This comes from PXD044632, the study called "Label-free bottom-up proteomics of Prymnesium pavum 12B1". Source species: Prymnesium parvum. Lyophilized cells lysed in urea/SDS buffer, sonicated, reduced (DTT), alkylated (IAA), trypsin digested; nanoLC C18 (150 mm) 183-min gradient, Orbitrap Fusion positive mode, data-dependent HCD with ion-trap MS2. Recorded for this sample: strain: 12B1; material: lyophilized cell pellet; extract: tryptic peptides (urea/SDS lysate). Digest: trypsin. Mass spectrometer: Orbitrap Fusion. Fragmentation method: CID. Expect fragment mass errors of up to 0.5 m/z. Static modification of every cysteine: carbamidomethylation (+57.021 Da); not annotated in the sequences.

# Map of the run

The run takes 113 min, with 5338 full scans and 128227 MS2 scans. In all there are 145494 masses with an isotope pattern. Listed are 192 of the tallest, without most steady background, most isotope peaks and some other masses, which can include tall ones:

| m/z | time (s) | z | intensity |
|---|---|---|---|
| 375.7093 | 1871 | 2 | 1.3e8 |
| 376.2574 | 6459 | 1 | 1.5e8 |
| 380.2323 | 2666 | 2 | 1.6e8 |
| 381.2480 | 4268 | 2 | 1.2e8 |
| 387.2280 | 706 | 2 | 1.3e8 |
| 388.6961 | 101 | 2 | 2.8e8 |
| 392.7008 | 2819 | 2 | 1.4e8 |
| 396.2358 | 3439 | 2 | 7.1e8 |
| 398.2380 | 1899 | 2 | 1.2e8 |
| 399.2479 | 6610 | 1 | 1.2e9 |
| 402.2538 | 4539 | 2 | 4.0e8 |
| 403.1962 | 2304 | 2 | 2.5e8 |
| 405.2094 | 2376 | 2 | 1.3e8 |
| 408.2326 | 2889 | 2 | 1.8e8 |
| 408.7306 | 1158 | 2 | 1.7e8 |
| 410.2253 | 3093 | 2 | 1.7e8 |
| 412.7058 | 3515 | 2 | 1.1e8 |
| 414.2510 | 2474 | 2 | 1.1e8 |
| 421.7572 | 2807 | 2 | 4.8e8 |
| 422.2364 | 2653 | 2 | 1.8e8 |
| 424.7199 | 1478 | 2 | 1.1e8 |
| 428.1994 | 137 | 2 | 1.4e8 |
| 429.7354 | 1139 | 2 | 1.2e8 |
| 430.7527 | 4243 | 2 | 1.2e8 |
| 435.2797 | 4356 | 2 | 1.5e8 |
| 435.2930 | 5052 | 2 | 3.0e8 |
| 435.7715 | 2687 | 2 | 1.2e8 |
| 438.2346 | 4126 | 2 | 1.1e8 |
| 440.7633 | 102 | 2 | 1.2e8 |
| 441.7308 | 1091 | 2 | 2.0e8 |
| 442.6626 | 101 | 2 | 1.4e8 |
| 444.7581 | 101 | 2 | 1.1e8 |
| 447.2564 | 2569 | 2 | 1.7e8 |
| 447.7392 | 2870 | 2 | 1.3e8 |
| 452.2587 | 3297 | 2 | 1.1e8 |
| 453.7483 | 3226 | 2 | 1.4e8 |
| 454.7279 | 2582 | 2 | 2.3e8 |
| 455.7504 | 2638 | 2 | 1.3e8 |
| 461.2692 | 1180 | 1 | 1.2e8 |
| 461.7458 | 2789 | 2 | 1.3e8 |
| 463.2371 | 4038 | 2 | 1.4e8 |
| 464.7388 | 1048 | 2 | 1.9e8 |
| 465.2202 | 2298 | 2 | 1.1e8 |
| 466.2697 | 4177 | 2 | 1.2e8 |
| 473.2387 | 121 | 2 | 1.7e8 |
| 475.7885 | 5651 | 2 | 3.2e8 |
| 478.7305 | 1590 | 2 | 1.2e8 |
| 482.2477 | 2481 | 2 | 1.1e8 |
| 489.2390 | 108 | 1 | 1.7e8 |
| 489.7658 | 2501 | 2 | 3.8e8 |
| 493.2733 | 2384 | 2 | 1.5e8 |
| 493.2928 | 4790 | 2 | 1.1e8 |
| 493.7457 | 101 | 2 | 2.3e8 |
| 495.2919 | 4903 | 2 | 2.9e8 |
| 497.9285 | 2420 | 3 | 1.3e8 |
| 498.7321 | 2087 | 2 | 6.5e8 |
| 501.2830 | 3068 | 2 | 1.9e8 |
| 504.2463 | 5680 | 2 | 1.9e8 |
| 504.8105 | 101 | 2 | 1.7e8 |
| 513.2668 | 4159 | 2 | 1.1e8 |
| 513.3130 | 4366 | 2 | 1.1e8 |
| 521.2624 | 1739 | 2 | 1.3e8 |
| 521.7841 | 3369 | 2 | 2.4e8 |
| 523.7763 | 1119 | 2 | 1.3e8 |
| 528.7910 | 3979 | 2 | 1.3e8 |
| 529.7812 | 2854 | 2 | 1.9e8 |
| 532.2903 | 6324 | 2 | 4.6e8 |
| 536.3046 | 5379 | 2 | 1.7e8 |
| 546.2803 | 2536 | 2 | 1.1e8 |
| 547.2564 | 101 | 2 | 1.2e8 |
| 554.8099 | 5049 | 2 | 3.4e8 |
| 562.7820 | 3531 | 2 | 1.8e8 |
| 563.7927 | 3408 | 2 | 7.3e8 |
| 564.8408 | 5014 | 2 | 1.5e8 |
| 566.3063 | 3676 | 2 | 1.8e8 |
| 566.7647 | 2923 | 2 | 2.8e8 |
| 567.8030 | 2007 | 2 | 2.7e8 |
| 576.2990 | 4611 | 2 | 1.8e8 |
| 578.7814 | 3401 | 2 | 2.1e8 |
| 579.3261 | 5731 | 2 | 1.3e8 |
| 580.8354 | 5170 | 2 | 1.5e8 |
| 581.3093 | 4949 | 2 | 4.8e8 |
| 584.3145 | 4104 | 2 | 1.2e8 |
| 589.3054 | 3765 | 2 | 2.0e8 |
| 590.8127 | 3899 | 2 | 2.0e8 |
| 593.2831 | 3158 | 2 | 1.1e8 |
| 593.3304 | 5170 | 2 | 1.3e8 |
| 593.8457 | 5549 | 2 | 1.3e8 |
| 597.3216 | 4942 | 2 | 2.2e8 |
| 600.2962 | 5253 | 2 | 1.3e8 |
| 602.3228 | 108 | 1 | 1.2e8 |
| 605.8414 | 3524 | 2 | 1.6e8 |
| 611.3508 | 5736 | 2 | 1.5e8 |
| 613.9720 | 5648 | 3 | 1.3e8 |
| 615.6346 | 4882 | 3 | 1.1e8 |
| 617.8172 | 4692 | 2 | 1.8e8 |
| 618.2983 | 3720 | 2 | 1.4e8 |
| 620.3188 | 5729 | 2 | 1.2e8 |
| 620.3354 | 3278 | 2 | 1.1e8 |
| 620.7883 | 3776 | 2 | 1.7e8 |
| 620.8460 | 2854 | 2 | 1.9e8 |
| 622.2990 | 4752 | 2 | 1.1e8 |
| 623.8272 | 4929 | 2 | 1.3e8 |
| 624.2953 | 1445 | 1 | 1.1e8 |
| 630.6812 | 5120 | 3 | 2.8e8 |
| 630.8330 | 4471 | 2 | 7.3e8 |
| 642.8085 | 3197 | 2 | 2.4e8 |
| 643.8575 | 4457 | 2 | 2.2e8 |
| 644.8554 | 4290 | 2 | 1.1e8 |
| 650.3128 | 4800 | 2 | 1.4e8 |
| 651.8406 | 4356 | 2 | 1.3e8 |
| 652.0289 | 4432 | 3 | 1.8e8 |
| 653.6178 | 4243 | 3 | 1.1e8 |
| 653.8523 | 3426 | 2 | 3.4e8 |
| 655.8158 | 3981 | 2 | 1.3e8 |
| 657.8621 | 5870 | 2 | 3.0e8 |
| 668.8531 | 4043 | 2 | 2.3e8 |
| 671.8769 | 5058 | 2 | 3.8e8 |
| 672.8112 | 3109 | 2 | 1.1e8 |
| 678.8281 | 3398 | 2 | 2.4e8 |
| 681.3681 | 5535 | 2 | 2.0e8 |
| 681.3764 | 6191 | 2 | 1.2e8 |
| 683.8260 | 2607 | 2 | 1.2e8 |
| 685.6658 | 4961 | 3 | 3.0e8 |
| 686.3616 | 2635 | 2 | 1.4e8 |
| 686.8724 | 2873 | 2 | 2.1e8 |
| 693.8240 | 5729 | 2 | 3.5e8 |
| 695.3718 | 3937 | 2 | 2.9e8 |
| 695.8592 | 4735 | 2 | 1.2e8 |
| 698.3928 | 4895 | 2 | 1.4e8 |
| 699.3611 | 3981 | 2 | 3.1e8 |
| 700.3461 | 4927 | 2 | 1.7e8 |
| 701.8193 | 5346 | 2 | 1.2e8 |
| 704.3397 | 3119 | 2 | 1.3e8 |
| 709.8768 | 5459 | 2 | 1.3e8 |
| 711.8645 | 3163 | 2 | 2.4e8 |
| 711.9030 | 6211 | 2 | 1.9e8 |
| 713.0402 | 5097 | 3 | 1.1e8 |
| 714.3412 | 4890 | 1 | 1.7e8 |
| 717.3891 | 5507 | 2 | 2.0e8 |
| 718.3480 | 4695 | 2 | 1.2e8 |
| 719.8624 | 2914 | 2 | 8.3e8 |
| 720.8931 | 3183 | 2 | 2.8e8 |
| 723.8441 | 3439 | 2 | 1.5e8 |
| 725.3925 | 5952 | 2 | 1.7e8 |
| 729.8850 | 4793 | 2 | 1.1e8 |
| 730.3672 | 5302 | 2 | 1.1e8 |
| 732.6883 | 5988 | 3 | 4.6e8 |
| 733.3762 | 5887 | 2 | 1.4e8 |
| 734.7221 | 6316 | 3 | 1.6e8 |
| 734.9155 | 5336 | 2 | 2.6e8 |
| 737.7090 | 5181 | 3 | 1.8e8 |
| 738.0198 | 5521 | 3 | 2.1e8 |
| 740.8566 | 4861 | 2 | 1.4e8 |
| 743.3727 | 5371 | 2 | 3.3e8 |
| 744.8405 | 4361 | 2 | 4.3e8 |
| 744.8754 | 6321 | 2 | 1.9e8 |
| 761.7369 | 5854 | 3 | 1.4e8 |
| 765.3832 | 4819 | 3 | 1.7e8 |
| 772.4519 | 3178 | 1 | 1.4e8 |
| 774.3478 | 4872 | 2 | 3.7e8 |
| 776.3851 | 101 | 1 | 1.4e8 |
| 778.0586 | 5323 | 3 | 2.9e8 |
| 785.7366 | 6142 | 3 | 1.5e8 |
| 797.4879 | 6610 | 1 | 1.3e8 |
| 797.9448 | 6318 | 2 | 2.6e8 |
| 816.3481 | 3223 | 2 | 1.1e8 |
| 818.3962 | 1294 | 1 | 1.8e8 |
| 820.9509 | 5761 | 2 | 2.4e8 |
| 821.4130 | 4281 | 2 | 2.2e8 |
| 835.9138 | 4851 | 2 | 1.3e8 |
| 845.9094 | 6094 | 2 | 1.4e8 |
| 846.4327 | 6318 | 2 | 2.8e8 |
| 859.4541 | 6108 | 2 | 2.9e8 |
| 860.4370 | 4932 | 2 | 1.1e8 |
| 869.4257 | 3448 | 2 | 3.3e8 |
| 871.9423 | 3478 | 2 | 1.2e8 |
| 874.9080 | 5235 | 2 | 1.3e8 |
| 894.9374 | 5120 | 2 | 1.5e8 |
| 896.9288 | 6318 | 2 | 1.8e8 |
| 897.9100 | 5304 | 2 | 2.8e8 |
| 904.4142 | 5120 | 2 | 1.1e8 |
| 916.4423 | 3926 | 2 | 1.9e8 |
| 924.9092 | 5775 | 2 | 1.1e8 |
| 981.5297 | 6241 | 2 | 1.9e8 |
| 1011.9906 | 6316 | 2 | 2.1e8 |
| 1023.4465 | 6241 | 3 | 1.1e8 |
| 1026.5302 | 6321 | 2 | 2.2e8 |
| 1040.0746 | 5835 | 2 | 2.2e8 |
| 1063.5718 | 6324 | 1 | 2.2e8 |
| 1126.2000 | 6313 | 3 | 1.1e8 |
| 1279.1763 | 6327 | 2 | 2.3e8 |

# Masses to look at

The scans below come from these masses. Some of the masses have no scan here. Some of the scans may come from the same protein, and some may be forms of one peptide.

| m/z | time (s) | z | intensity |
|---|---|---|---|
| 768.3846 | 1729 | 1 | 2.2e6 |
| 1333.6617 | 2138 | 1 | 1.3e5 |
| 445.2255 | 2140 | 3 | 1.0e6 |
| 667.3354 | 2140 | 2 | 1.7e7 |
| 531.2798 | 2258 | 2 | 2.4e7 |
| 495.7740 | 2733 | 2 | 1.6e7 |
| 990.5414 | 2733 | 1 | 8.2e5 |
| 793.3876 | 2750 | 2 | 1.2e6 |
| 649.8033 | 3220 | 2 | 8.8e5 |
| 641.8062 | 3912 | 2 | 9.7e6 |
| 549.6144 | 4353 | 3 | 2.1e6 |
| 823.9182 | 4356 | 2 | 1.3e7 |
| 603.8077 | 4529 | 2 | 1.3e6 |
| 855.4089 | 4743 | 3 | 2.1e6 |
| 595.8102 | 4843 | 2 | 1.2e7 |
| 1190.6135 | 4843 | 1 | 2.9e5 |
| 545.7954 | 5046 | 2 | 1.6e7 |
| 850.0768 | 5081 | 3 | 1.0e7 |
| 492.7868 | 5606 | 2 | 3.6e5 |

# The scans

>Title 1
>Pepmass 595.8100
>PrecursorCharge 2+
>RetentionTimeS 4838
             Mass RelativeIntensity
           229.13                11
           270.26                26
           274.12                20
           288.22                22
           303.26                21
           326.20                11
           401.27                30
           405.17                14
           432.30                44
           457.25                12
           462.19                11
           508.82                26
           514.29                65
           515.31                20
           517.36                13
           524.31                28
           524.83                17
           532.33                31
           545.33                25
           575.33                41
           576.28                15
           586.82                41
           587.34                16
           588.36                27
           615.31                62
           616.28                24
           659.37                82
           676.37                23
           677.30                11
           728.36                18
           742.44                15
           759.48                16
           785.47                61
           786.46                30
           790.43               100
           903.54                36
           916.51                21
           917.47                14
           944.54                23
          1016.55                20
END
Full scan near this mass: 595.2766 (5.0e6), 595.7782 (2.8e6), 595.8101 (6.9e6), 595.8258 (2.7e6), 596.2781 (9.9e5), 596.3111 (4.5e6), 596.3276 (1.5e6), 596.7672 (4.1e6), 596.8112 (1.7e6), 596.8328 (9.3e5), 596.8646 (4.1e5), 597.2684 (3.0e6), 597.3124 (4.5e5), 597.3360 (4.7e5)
Best candidate: SSLLMNLEQR
Reliability: 0.99
Runners-up: none
Protein: Mitochondrial-processing peptidase subunit alpha (AB1Y20_007074, A0AB34J273)
Annotated peaks:
790.43	y6
659.37	y5
514.29	b5-H2O
432.30	y3
586.82	precursor-H2O++
903.54	y7
532.33	b5
401.27	b4
270.26	b3-H2O
508.82	y8++
545.33	y4
288.22	b3
303.26	y2
515.31	b5-H2O iso1
1016.55	y8 or b9
759.48	b7
742.44	b7-NH3

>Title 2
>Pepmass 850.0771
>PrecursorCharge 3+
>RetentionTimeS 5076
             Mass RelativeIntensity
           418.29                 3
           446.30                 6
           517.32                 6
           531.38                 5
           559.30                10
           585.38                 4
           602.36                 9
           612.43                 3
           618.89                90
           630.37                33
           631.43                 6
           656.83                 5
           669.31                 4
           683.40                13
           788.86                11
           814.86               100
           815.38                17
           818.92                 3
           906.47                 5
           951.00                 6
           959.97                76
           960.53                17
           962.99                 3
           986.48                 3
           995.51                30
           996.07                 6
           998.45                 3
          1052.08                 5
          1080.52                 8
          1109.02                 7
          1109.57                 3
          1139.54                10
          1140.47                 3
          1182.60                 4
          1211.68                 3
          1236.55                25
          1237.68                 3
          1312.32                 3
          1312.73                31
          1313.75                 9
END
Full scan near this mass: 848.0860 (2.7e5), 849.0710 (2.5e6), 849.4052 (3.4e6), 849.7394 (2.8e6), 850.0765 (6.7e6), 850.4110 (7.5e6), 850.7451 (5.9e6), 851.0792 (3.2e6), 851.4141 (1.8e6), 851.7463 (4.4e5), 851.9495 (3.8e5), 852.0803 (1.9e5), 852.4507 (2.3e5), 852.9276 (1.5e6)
Best candidate: AIFGGLAPGKPMATPPSNYEGGEMR
Reliability: 0.90
Runners-up: none
Protein: Mitochondrial-processing peptidase subunit alpha (AB1Y20_007074, A0AB34J273)
Annotated peaks:
618.89	y11++
959.97	y18++
630.37	b7
1312.73	b14
995.51	y19++
1236.55	y11
559.30	b6
1139.54	y10
1313.75	b14 iso1
1080.52	y21++
1109.02	y22++
951.00	y18-H2O++
446.30	b5
631.43	b7 iso1
1052.08	y20++
656.83	b14++
1182.60	y23++
669.31	y12++
1211.68	b13
986.48	y19-H2O++
1237.68	y11 iso1
818.92	y15++
1140.47	y10 iso1
612.43	b7-H2O

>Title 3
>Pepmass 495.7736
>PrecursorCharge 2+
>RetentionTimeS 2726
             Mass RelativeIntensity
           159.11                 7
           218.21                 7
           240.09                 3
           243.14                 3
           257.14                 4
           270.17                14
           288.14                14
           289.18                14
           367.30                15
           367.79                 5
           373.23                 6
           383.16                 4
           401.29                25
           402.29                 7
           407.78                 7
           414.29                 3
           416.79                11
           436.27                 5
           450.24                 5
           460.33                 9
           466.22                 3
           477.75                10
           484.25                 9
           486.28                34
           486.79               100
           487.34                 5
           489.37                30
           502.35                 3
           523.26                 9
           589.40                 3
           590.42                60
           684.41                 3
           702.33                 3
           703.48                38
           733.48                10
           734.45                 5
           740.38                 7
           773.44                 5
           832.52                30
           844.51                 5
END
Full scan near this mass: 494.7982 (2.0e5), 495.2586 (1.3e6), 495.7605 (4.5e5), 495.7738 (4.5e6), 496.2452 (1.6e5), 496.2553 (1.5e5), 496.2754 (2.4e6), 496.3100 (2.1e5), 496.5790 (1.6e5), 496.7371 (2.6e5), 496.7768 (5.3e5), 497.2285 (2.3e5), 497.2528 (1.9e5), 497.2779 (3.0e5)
Best candidate: ASELTSLAAK
Reliability: 0.99
Runners-up: none
Protein: Mitochondrial-processing peptidase subunit alpha (AB1Y20_007074, A0AB34J273)
Annotated peaks:
486.79	precursor-H2O++
590.42	y6
703.48	y7
832.52	y8
489.37	y5
401.29	b4
270.17	b3-H2O
288.14	b3
289.18	y3
416.79	y8++
484.25	b5-H2O
460.33	y9++
159.11	b2
402.29	y4
218.21	y2
373.23	a4
844.51	b9
773.44	b8
383.16	b4-H2O
502.35	b5
589.40	b6
684.41	b7-H2O
702.33	b7

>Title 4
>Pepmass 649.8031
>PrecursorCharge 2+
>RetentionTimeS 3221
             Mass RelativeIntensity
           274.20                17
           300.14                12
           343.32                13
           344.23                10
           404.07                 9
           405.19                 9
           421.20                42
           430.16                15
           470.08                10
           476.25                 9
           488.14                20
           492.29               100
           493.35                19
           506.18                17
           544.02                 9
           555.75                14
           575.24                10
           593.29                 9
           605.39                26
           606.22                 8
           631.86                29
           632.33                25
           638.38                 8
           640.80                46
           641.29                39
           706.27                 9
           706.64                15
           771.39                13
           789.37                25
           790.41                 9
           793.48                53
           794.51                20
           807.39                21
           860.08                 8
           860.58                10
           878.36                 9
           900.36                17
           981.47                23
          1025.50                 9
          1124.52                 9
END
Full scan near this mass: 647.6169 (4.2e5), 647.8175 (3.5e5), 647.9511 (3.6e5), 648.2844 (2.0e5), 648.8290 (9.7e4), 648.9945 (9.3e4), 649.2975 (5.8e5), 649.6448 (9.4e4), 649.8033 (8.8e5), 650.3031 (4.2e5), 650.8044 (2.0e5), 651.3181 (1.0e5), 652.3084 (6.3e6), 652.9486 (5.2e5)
Best candidate: STEGMSTIAM(+15.99)VR
Reliability: 0.99
Runners-up: none
Protein: Mitochondrial-processing peptidase subunit alpha (AB1Y20_007074, A0AB34J273)
Annotated peaks:
492.29	y4
793.48	y7
640.80	precursor-H2O++
421.20	y3
605.39	y5
789.37	b8-H2O
981.47	y9
807.39	b8
488.14	b5-H2O
794.51	y7 iso1
493.35	y4 iso1
506.18	b5
274.20	y2
555.75	y10++
300.14	b3-H2O
575.24	b6-H2O
593.29	b6
706.27	y6
1124.52	b11
1025.50	b10
878.36	b9
790.41	b8-H2O iso1
606.22	y5 iso1

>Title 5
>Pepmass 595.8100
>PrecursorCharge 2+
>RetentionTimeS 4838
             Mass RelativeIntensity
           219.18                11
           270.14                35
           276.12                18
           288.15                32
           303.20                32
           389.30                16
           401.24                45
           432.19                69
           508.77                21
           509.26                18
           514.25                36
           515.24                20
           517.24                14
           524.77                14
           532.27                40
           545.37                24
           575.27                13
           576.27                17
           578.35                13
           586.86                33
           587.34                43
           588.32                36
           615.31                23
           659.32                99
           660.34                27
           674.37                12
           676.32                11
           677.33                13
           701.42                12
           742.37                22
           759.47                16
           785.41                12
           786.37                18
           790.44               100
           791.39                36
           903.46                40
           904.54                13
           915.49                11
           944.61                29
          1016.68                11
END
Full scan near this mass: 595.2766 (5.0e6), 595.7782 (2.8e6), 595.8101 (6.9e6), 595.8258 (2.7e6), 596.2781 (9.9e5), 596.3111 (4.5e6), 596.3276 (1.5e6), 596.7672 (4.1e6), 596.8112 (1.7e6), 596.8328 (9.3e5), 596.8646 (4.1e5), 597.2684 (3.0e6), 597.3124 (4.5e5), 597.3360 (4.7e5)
The same precursor as scan 1 and at about the same time. Shared peaks include scan 1's b7, y2, y3, y4, y5, y6, y7 and y8++.
Best candidate: SSLLMNLEQR
Reliability: 0.99
Runners-up: none
Protein: Mitochondrial-processing peptidase subunit alpha (AB1Y20_007074, A0AB34J273)
Annotated peaks:
790.44	y6
659.32	y5
432.19	y3
401.24	b4
903.46	y7
532.27	b5
514.25	b5-H2O
791.39	y6 iso1
270.14	b3-H2O
586.86	precursor-H2O++
288.15	b3
303.20	y2
660.34	y5 iso1
545.37	y4
742.37	b7-NH3
508.77	y8++
759.47	b7
904.54	y7 iso1
1016.68	y8 or b9

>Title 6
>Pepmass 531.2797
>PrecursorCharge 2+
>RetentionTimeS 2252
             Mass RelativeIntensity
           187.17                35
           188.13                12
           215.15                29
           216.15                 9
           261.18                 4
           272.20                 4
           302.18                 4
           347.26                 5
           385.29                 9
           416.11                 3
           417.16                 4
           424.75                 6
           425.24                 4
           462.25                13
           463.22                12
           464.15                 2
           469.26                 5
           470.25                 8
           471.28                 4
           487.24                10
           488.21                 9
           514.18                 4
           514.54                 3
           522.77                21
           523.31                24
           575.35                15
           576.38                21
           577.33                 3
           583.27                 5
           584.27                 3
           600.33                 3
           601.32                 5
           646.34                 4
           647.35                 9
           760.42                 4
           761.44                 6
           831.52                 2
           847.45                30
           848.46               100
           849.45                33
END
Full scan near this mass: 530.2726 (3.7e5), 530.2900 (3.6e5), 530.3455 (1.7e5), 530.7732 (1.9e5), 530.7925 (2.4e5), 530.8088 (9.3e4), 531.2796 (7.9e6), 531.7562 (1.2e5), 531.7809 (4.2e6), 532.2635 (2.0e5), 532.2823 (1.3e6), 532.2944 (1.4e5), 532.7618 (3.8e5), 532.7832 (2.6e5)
Best candidate: unassigned

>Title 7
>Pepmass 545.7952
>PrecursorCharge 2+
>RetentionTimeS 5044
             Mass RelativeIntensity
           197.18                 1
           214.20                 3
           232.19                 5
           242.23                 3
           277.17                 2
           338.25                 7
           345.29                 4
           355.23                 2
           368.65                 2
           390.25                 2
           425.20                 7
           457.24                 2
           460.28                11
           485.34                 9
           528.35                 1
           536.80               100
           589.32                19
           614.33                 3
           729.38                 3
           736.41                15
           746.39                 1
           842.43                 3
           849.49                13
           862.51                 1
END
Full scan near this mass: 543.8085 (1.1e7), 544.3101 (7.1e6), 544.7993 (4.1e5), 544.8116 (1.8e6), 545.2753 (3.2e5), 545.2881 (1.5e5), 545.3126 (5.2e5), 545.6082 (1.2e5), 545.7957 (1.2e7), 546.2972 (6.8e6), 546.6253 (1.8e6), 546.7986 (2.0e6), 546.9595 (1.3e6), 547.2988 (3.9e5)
Best candidate: QILFEDIGR
Reliability: 0.99
Runners-up: none
Protein: Mitochondrial-processing peptidase subunit alpha (AB1Y20_007074, A0AB34J273)
Annotated peaks:
536.80	precursor-H2O++
589.32	y5
736.41	y6
849.49	y7
460.28	y4
485.34	b4-NH3
425.20	y7++
338.25	b3-NH3
232.19	y2
345.29	y3
242.23	b2
729.38	b6-NH3
842.43	b7-NH3
614.33	b5-NH3
355.23	b3
746.39	b6

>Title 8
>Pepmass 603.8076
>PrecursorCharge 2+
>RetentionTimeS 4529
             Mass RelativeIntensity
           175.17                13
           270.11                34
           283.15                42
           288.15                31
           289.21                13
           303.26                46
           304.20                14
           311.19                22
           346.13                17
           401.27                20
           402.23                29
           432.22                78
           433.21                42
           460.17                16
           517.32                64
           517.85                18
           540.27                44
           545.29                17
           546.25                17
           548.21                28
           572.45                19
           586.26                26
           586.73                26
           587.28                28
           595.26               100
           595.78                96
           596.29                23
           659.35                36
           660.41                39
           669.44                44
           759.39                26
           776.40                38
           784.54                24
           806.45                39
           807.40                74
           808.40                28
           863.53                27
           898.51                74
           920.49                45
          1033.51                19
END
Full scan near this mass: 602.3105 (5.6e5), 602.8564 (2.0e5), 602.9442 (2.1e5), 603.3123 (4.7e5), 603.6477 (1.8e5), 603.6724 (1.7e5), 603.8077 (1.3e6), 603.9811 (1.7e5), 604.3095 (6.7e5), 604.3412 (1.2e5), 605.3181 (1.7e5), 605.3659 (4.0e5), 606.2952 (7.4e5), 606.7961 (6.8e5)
Relative to scan 1, this peptide measures about 16.00 Da heavier. The peaks in common include that scan's b3, b4, y2, y3, y4 and y5. Shifted by that mass: that scan's b5 to 548.21, y6 to 806.45.
Best candidate: SSLLM(+15.99)NLEQR
Reliability: 0.99
Runners-up: none
Protein: Mitochondrial-processing peptidase subunit alpha (AB1Y20_007074, A0AB34J273)
Annotated peaks:
595.78	precursor-NH3++
432.22	y3
303.26	y2
806.45	y6
659.35	y5
270.11	b3-H2O
288.15	b3
548.21	b5
401.27	b4
545.29	y4
460.17	y7++
175.17	y1 or b2

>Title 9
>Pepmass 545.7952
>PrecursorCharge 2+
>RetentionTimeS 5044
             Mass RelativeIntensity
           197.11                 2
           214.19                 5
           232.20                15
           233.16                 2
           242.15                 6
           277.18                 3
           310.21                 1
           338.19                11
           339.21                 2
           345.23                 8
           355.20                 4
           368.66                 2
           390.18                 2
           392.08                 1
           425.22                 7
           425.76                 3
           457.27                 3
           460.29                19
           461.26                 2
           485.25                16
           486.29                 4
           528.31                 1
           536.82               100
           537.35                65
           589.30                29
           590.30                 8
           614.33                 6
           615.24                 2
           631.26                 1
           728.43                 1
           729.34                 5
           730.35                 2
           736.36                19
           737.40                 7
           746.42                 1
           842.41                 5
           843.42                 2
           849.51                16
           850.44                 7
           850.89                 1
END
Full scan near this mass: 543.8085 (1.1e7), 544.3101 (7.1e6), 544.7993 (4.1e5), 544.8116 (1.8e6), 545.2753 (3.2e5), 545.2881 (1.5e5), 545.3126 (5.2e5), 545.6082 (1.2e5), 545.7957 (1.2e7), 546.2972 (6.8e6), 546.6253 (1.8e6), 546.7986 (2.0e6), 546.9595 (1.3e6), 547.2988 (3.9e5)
Same precursor as scan 7 and at about the same time. Shared peaks include scan 7's b6, y2, y3, y4, y5, y6, y7 and y7++.
Best candidate: QILFEDIGR
Reliability: 0.99
Runners-up: none
Protein: Mitochondrial-processing peptidase subunit alpha (AB1Y20_007074, A0AB34J273)
Annotated peaks:
536.82	precursor-H2O++
589.30	y5
736.36	y6
460.29	y4
485.25	b4-NH3
849.51	y7
232.20	y2
338.19	b3-NH3
345.23	y3
590.30	y5 iso1
425.22	y7++
737.40	y6 iso1
850.44	y7 iso1
242.15	b2
614.33	b5-NH3
729.34	b6-NH3
842.41	b7-NH3
355.20	b3
486.29	b4-NH3 iso1
730.35	b6-NH3 iso1
368.66	y6++
461.26	y4 iso1
615.24	b5-NH3 iso1
843.42	b7-NH3 iso1
746.42	b6

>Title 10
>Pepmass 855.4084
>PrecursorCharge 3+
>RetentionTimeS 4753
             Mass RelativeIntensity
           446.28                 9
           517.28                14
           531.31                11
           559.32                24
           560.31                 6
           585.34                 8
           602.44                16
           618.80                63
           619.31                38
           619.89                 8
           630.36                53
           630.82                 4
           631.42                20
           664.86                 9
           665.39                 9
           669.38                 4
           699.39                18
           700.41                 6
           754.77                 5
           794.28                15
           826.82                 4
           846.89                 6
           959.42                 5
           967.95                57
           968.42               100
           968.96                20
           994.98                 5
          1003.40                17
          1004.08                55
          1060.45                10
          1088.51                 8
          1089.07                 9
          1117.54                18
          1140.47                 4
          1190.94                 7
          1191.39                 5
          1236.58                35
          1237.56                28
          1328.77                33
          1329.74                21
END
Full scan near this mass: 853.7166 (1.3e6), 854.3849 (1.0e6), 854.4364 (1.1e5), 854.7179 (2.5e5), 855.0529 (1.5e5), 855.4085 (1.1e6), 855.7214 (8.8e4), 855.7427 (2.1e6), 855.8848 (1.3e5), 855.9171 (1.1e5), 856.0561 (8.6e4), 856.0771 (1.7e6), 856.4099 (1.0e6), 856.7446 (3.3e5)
Relative to scan 2, the neutral mass is about 15.99 Da heavier. The peaks in common include scan 2's b5, b6, b7, y11 and y11++. Shifted by that mass, divided by the ion's charge: scan 2's b14 to 1328.77, b14++ to 664.86, y15++ to 826.82, y18++ to 968.42, y19++ to 1003.40.
Best candidate: AIFGGLAPGKPM(+15.99)ATPPSNYEGGEMR
Reliability: 0.90
Runners-up: none
Protein: Mitochondrial-processing peptidase subunit alpha (AB1Y20_007074, A0AB34J273)
Annotated peaks:
968.42	y18++
618.80	y11++
630.36	b7
1236.58	y11
1328.77	b14
1237.56	y11 iso1
559.32	b6
1329.74	b14 iso1
699.39	a8
1003.40	y19++
602.44	a7
794.28	y23+++
531.31	y5-H2O
1060.45	y20++
446.28	b5
664.86	b14++
1088.51	y21++
1190.94	y23++
560.31	b6 iso1
826.82	y15++

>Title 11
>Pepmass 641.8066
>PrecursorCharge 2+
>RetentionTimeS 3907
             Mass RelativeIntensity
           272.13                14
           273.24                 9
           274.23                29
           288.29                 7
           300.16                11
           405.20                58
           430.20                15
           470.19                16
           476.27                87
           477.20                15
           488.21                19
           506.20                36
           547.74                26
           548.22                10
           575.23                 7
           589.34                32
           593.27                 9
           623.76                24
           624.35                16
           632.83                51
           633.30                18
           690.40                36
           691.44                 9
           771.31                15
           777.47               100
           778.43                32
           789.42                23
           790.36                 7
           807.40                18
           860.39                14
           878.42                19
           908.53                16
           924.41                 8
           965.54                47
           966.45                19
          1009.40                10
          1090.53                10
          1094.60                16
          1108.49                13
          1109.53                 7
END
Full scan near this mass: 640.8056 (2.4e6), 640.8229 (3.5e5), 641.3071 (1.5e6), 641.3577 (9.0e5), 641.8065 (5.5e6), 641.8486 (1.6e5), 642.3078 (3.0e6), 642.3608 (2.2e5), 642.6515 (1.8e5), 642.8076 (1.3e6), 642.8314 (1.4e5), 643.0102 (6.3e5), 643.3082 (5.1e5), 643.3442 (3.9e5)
Against scan 4, the neutral mass is about 15.99 Da lighter. Shared peaks include scan 4's b5, b6, b8, b9 and y2. Shifted by that mass: that scan's b10 to 1009.40, b11 to 1108.49, y3 to 405.20, y4 to 476.27, y5 to 589.34.
Best candidate: STEGMSTIAMVR
Reliability: 0.99
Runners-up: none
Protein: Mitochondrial-processing peptidase subunit alpha (AB1Y20_007074, A0AB34J273)
Annotated peaks:
777.47	y7
476.27	y4
405.20	y3
632.83	precursor-H2O++
965.54	y9
690.40	y6
506.20	b5
589.34	y5
778.43	y7 iso1
274.23	y2
547.74	y10++
789.42	b8-H2O
878.42	b9
488.21	b5-H2O
966.45	y9 iso1
807.40	b8
908.53	y8
1094.60	y10
477.20	y4 iso1
860.39	b9-H2O
1108.49	b11
300.16	b3-H2O
1009.40	b10
1090.53	b11-H2O
593.27	b6
691.44	y6 iso1
575.23	b6-H2O
1109.53	b11 iso1

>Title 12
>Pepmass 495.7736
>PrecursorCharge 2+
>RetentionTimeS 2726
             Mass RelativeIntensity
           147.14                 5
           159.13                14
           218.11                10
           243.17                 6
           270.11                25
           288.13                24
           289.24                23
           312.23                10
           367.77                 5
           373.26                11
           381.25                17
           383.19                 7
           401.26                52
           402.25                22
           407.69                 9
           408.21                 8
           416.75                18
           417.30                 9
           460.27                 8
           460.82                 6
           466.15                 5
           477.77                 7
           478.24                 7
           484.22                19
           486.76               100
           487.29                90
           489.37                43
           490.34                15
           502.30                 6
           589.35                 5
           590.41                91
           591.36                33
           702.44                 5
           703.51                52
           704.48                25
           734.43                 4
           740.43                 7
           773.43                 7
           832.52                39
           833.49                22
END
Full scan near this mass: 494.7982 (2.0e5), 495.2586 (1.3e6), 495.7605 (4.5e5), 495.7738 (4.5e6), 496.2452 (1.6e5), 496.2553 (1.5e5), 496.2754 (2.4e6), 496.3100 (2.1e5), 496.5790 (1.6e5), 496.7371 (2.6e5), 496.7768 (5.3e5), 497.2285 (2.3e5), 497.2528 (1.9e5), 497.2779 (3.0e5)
The same precursor as scan 3 and at about the same time. Shared peaks include scan 3's y2, y3, y5, y6, y7, y8, y8++ and y9++.
Best candidate: ASELTSLAAK
Reliability: 0.99
Runners-up: none
Protein: Mitochondrial-processing peptidase subunit alpha (AB1Y20_007074, A0AB34J273)
Annotated peaks:
486.76	precursor-H2O++
590.41	y6
703.51	y7
401.26	b4
489.37	y5
832.52	y8
591.36	y6 iso1
270.11	b3-H2O
704.48	y7 iso1
288.13	b3
289.24	y3
833.49	y8 iso1
484.22	b5-H2O
416.75	y8++
490.34	y5 iso1
159.13	b2
373.26	a4
218.11	y2
460.27	y9++
773.43	b8
383.19	b4-H2O
502.30	b5
702.44	b7
589.35	b6
147.14	y1

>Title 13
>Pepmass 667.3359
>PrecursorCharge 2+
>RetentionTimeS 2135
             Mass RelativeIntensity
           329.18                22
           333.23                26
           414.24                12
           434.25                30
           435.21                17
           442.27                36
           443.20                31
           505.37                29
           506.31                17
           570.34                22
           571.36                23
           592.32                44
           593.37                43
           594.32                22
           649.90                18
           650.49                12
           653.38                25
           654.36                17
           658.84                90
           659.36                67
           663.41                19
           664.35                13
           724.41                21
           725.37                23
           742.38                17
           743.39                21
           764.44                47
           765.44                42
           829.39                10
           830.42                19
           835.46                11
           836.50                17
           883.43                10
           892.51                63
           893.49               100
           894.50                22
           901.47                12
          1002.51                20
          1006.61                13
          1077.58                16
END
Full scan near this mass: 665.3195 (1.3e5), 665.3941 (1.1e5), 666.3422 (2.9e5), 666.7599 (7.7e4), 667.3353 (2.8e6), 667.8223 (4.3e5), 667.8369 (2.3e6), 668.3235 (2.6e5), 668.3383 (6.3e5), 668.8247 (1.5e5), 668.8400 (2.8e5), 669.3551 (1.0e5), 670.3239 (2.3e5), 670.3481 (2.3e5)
Best candidate: GAEAIGATASATSAR
Reliability: 0.99
Runners-up: none
Protein: Mitochondrial-processing peptidase subunit alpha (AB1Y20_007074, A0AB34J273)
Annotated peaks:
892.51	y10
764.44	y8
592.32	y6
442.27	b5
434.25	y4
505.37	y5
333.23	y3
653.38	b8-H2O
329.18	b4
570.34	b7
724.41	b9-H2O
663.41	y7
742.38	b9
414.24	a5
835.46	y9
829.39	b10

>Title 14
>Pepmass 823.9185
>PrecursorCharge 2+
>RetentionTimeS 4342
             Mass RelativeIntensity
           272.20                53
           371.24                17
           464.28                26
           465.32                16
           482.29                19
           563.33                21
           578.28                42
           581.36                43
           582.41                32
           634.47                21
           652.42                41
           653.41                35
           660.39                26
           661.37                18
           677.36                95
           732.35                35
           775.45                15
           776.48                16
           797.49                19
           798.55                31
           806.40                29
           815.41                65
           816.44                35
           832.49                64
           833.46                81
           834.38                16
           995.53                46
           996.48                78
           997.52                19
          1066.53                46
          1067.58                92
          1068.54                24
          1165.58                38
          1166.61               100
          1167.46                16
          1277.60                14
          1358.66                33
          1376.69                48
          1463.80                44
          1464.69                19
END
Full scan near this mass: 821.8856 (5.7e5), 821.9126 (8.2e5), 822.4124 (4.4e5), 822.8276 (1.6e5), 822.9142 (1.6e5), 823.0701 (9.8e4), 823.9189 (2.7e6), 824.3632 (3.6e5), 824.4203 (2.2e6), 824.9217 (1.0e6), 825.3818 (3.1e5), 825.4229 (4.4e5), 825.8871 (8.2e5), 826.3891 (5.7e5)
Best candidate: SPPSIVAYGDTTSVPR
Reliability: 0.99
Runners-up: none
Protein: Mitochondrial-processing peptidase subunit alpha (AB1Y20_007074, A0AB34J273)
Annotated peaks:
832.49	y8
272.20	y2
1066.53	y10
995.53	y9
581.36	b6
652.42	b7
1165.58	y11
732.35	y14++
660.39	y6
464.28	b5-H2O
563.33	b6-H2O
634.47	b7-H2O
482.29	b5
797.49	b8-H2O
371.24	y3
775.45	y7

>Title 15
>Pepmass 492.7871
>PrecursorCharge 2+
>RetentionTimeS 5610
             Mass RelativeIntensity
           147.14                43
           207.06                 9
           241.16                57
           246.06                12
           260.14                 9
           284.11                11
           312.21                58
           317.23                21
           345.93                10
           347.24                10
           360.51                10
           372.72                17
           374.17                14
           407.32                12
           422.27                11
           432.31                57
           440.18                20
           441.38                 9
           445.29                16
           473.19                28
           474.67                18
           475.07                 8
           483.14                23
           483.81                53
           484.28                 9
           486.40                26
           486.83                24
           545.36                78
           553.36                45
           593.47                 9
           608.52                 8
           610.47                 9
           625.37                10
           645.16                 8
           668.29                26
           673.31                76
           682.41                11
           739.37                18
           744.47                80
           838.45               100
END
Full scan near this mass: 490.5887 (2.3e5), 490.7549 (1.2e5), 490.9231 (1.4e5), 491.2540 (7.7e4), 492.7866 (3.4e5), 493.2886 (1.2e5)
Best candidate: (+27.99)-LVAQIDAVK
Reliability: 0.90
Runners-up: none
Protein: Mitochondrial-processing peptidase subunit alpha (AB1Y20_007074, A0AB34J273)
Annotated peaks:
838.45	b8
744.47	y7
545.36	y5
673.31	y6
312.21	b3
432.31	y4
241.16	b2
483.81	precursor-H2O++
553.36	b5
147.14	y1
668.29	b6
317.23	y3
440.18	b4
739.37	b7
372.72	y7++
246.06	y2
284.11	a3
422.27	b4-H2O or y8++

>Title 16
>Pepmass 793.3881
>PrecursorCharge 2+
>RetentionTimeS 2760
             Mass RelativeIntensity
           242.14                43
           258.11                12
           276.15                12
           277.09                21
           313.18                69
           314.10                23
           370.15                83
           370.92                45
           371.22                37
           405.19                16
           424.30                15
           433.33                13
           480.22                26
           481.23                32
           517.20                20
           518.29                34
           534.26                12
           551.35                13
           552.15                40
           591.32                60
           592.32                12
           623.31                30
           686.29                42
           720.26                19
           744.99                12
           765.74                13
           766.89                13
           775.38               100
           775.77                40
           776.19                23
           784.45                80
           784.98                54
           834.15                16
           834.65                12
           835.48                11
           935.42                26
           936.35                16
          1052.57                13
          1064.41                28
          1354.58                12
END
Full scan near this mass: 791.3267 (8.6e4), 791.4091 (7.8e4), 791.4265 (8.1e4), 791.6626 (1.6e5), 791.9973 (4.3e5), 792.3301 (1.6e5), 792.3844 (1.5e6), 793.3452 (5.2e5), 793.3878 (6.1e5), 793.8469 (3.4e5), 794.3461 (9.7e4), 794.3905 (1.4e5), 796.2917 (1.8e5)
Best candidate: VHPVTGCLAVFDDR
Reliability: 0.99
Runners-up: none
Protein: Long-chain-alcohol oxidase (AB1Y20_019212, A0AB34JUG5)
Annotated peaks:
784.45	precursor-H2O++
591.32	b6
552.15	y4
935.42	b9
405.19	y3
936.35	b9 iso1
1052.57	y9
433.33	b4
534.26	b5
592.32	b6 iso1

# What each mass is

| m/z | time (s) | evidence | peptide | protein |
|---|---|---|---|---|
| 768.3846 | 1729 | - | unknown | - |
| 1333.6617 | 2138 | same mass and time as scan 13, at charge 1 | GAEAIGATASATSAR | Mitochondrial-processing peptidase subunit alpha (A0AB34J273) |
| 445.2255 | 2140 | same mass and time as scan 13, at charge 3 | GAEAIGATASATSAR | Mitochondrial-processing peptidase subunit alpha (A0AB34J273) |
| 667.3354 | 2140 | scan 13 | GAEAIGATASATSAR | Mitochondrial-processing peptidase subunit alpha (A0AB34J273) |
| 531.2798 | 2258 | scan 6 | unknown | - |
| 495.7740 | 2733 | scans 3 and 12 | ASELTSLAAK | Mitochondrial-processing peptidase subunit alpha (A0AB34J273) |
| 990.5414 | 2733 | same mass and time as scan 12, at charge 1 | ASELTSLAAK | Mitochondrial-processing peptidase subunit alpha (A0AB34J273) |
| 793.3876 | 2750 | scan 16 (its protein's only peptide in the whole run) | VHPVTGCLAVFDDR | Long-chain-alcohol oxidase (A0AB34JUG5) (rests on one peptide) |
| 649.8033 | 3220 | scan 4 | STEGMSTIAM(+15.99)VR | Mitochondrial-processing peptidase subunit alpha (A0AB34J273) |
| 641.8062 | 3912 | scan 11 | STEGMSTIAMVR | Mitochondrial-processing peptidase subunit alpha (A0AB34J273) |
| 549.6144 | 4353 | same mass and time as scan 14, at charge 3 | SPPSIVAYGDTTSVPR | Mitochondrial-processing peptidase subunit alpha (A0AB34J273) |
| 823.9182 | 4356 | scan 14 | SPPSIVAYGDTTSVPR | Mitochondrial-processing peptidase subunit alpha (A0AB34J273) |
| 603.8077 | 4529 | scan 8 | SSLLM(+15.99)NLEQR | Mitochondrial-processing peptidase subunit alpha (A0AB34J273) |
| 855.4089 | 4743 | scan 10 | AIFGGLAPGKPM(+15.99)ATPPSNYEGGEMR | Mitochondrial-processing peptidase subunit alpha (A0AB34J273) |
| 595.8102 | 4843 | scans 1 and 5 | SSLLMNLEQR | Mitochondrial-processing peptidase subunit alpha (A0AB34J273) |
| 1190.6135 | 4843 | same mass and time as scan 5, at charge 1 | SSLLMNLEQR | Mitochondrial-processing peptidase subunit alpha (A0AB34J273) |
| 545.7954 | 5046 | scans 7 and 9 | QILFEDIGR | Mitochondrial-processing peptidase subunit alpha (A0AB34J273) |
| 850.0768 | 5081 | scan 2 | AIFGGLAPGKPMATPPSNYEGGEMR | Mitochondrial-processing peptidase subunit alpha (A0AB34J273) |
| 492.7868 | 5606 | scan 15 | (+27.99)-LVAQIDAVK | Mitochondrial-processing peptidase subunit alpha (A0AB34J273) |

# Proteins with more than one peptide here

- Scans 1, 2, 3, 4, 5, 7, 8, 9, 10, 11, 12, 13, 14 and 15: 8 peptides of Mitochondrial-processing peptidase subunit alpha (AB1Y20_007074, A0AB34J273). These scans cover residues 102-128, 250-274, 397-415, 429-447 and 451-466 of its 475 residues.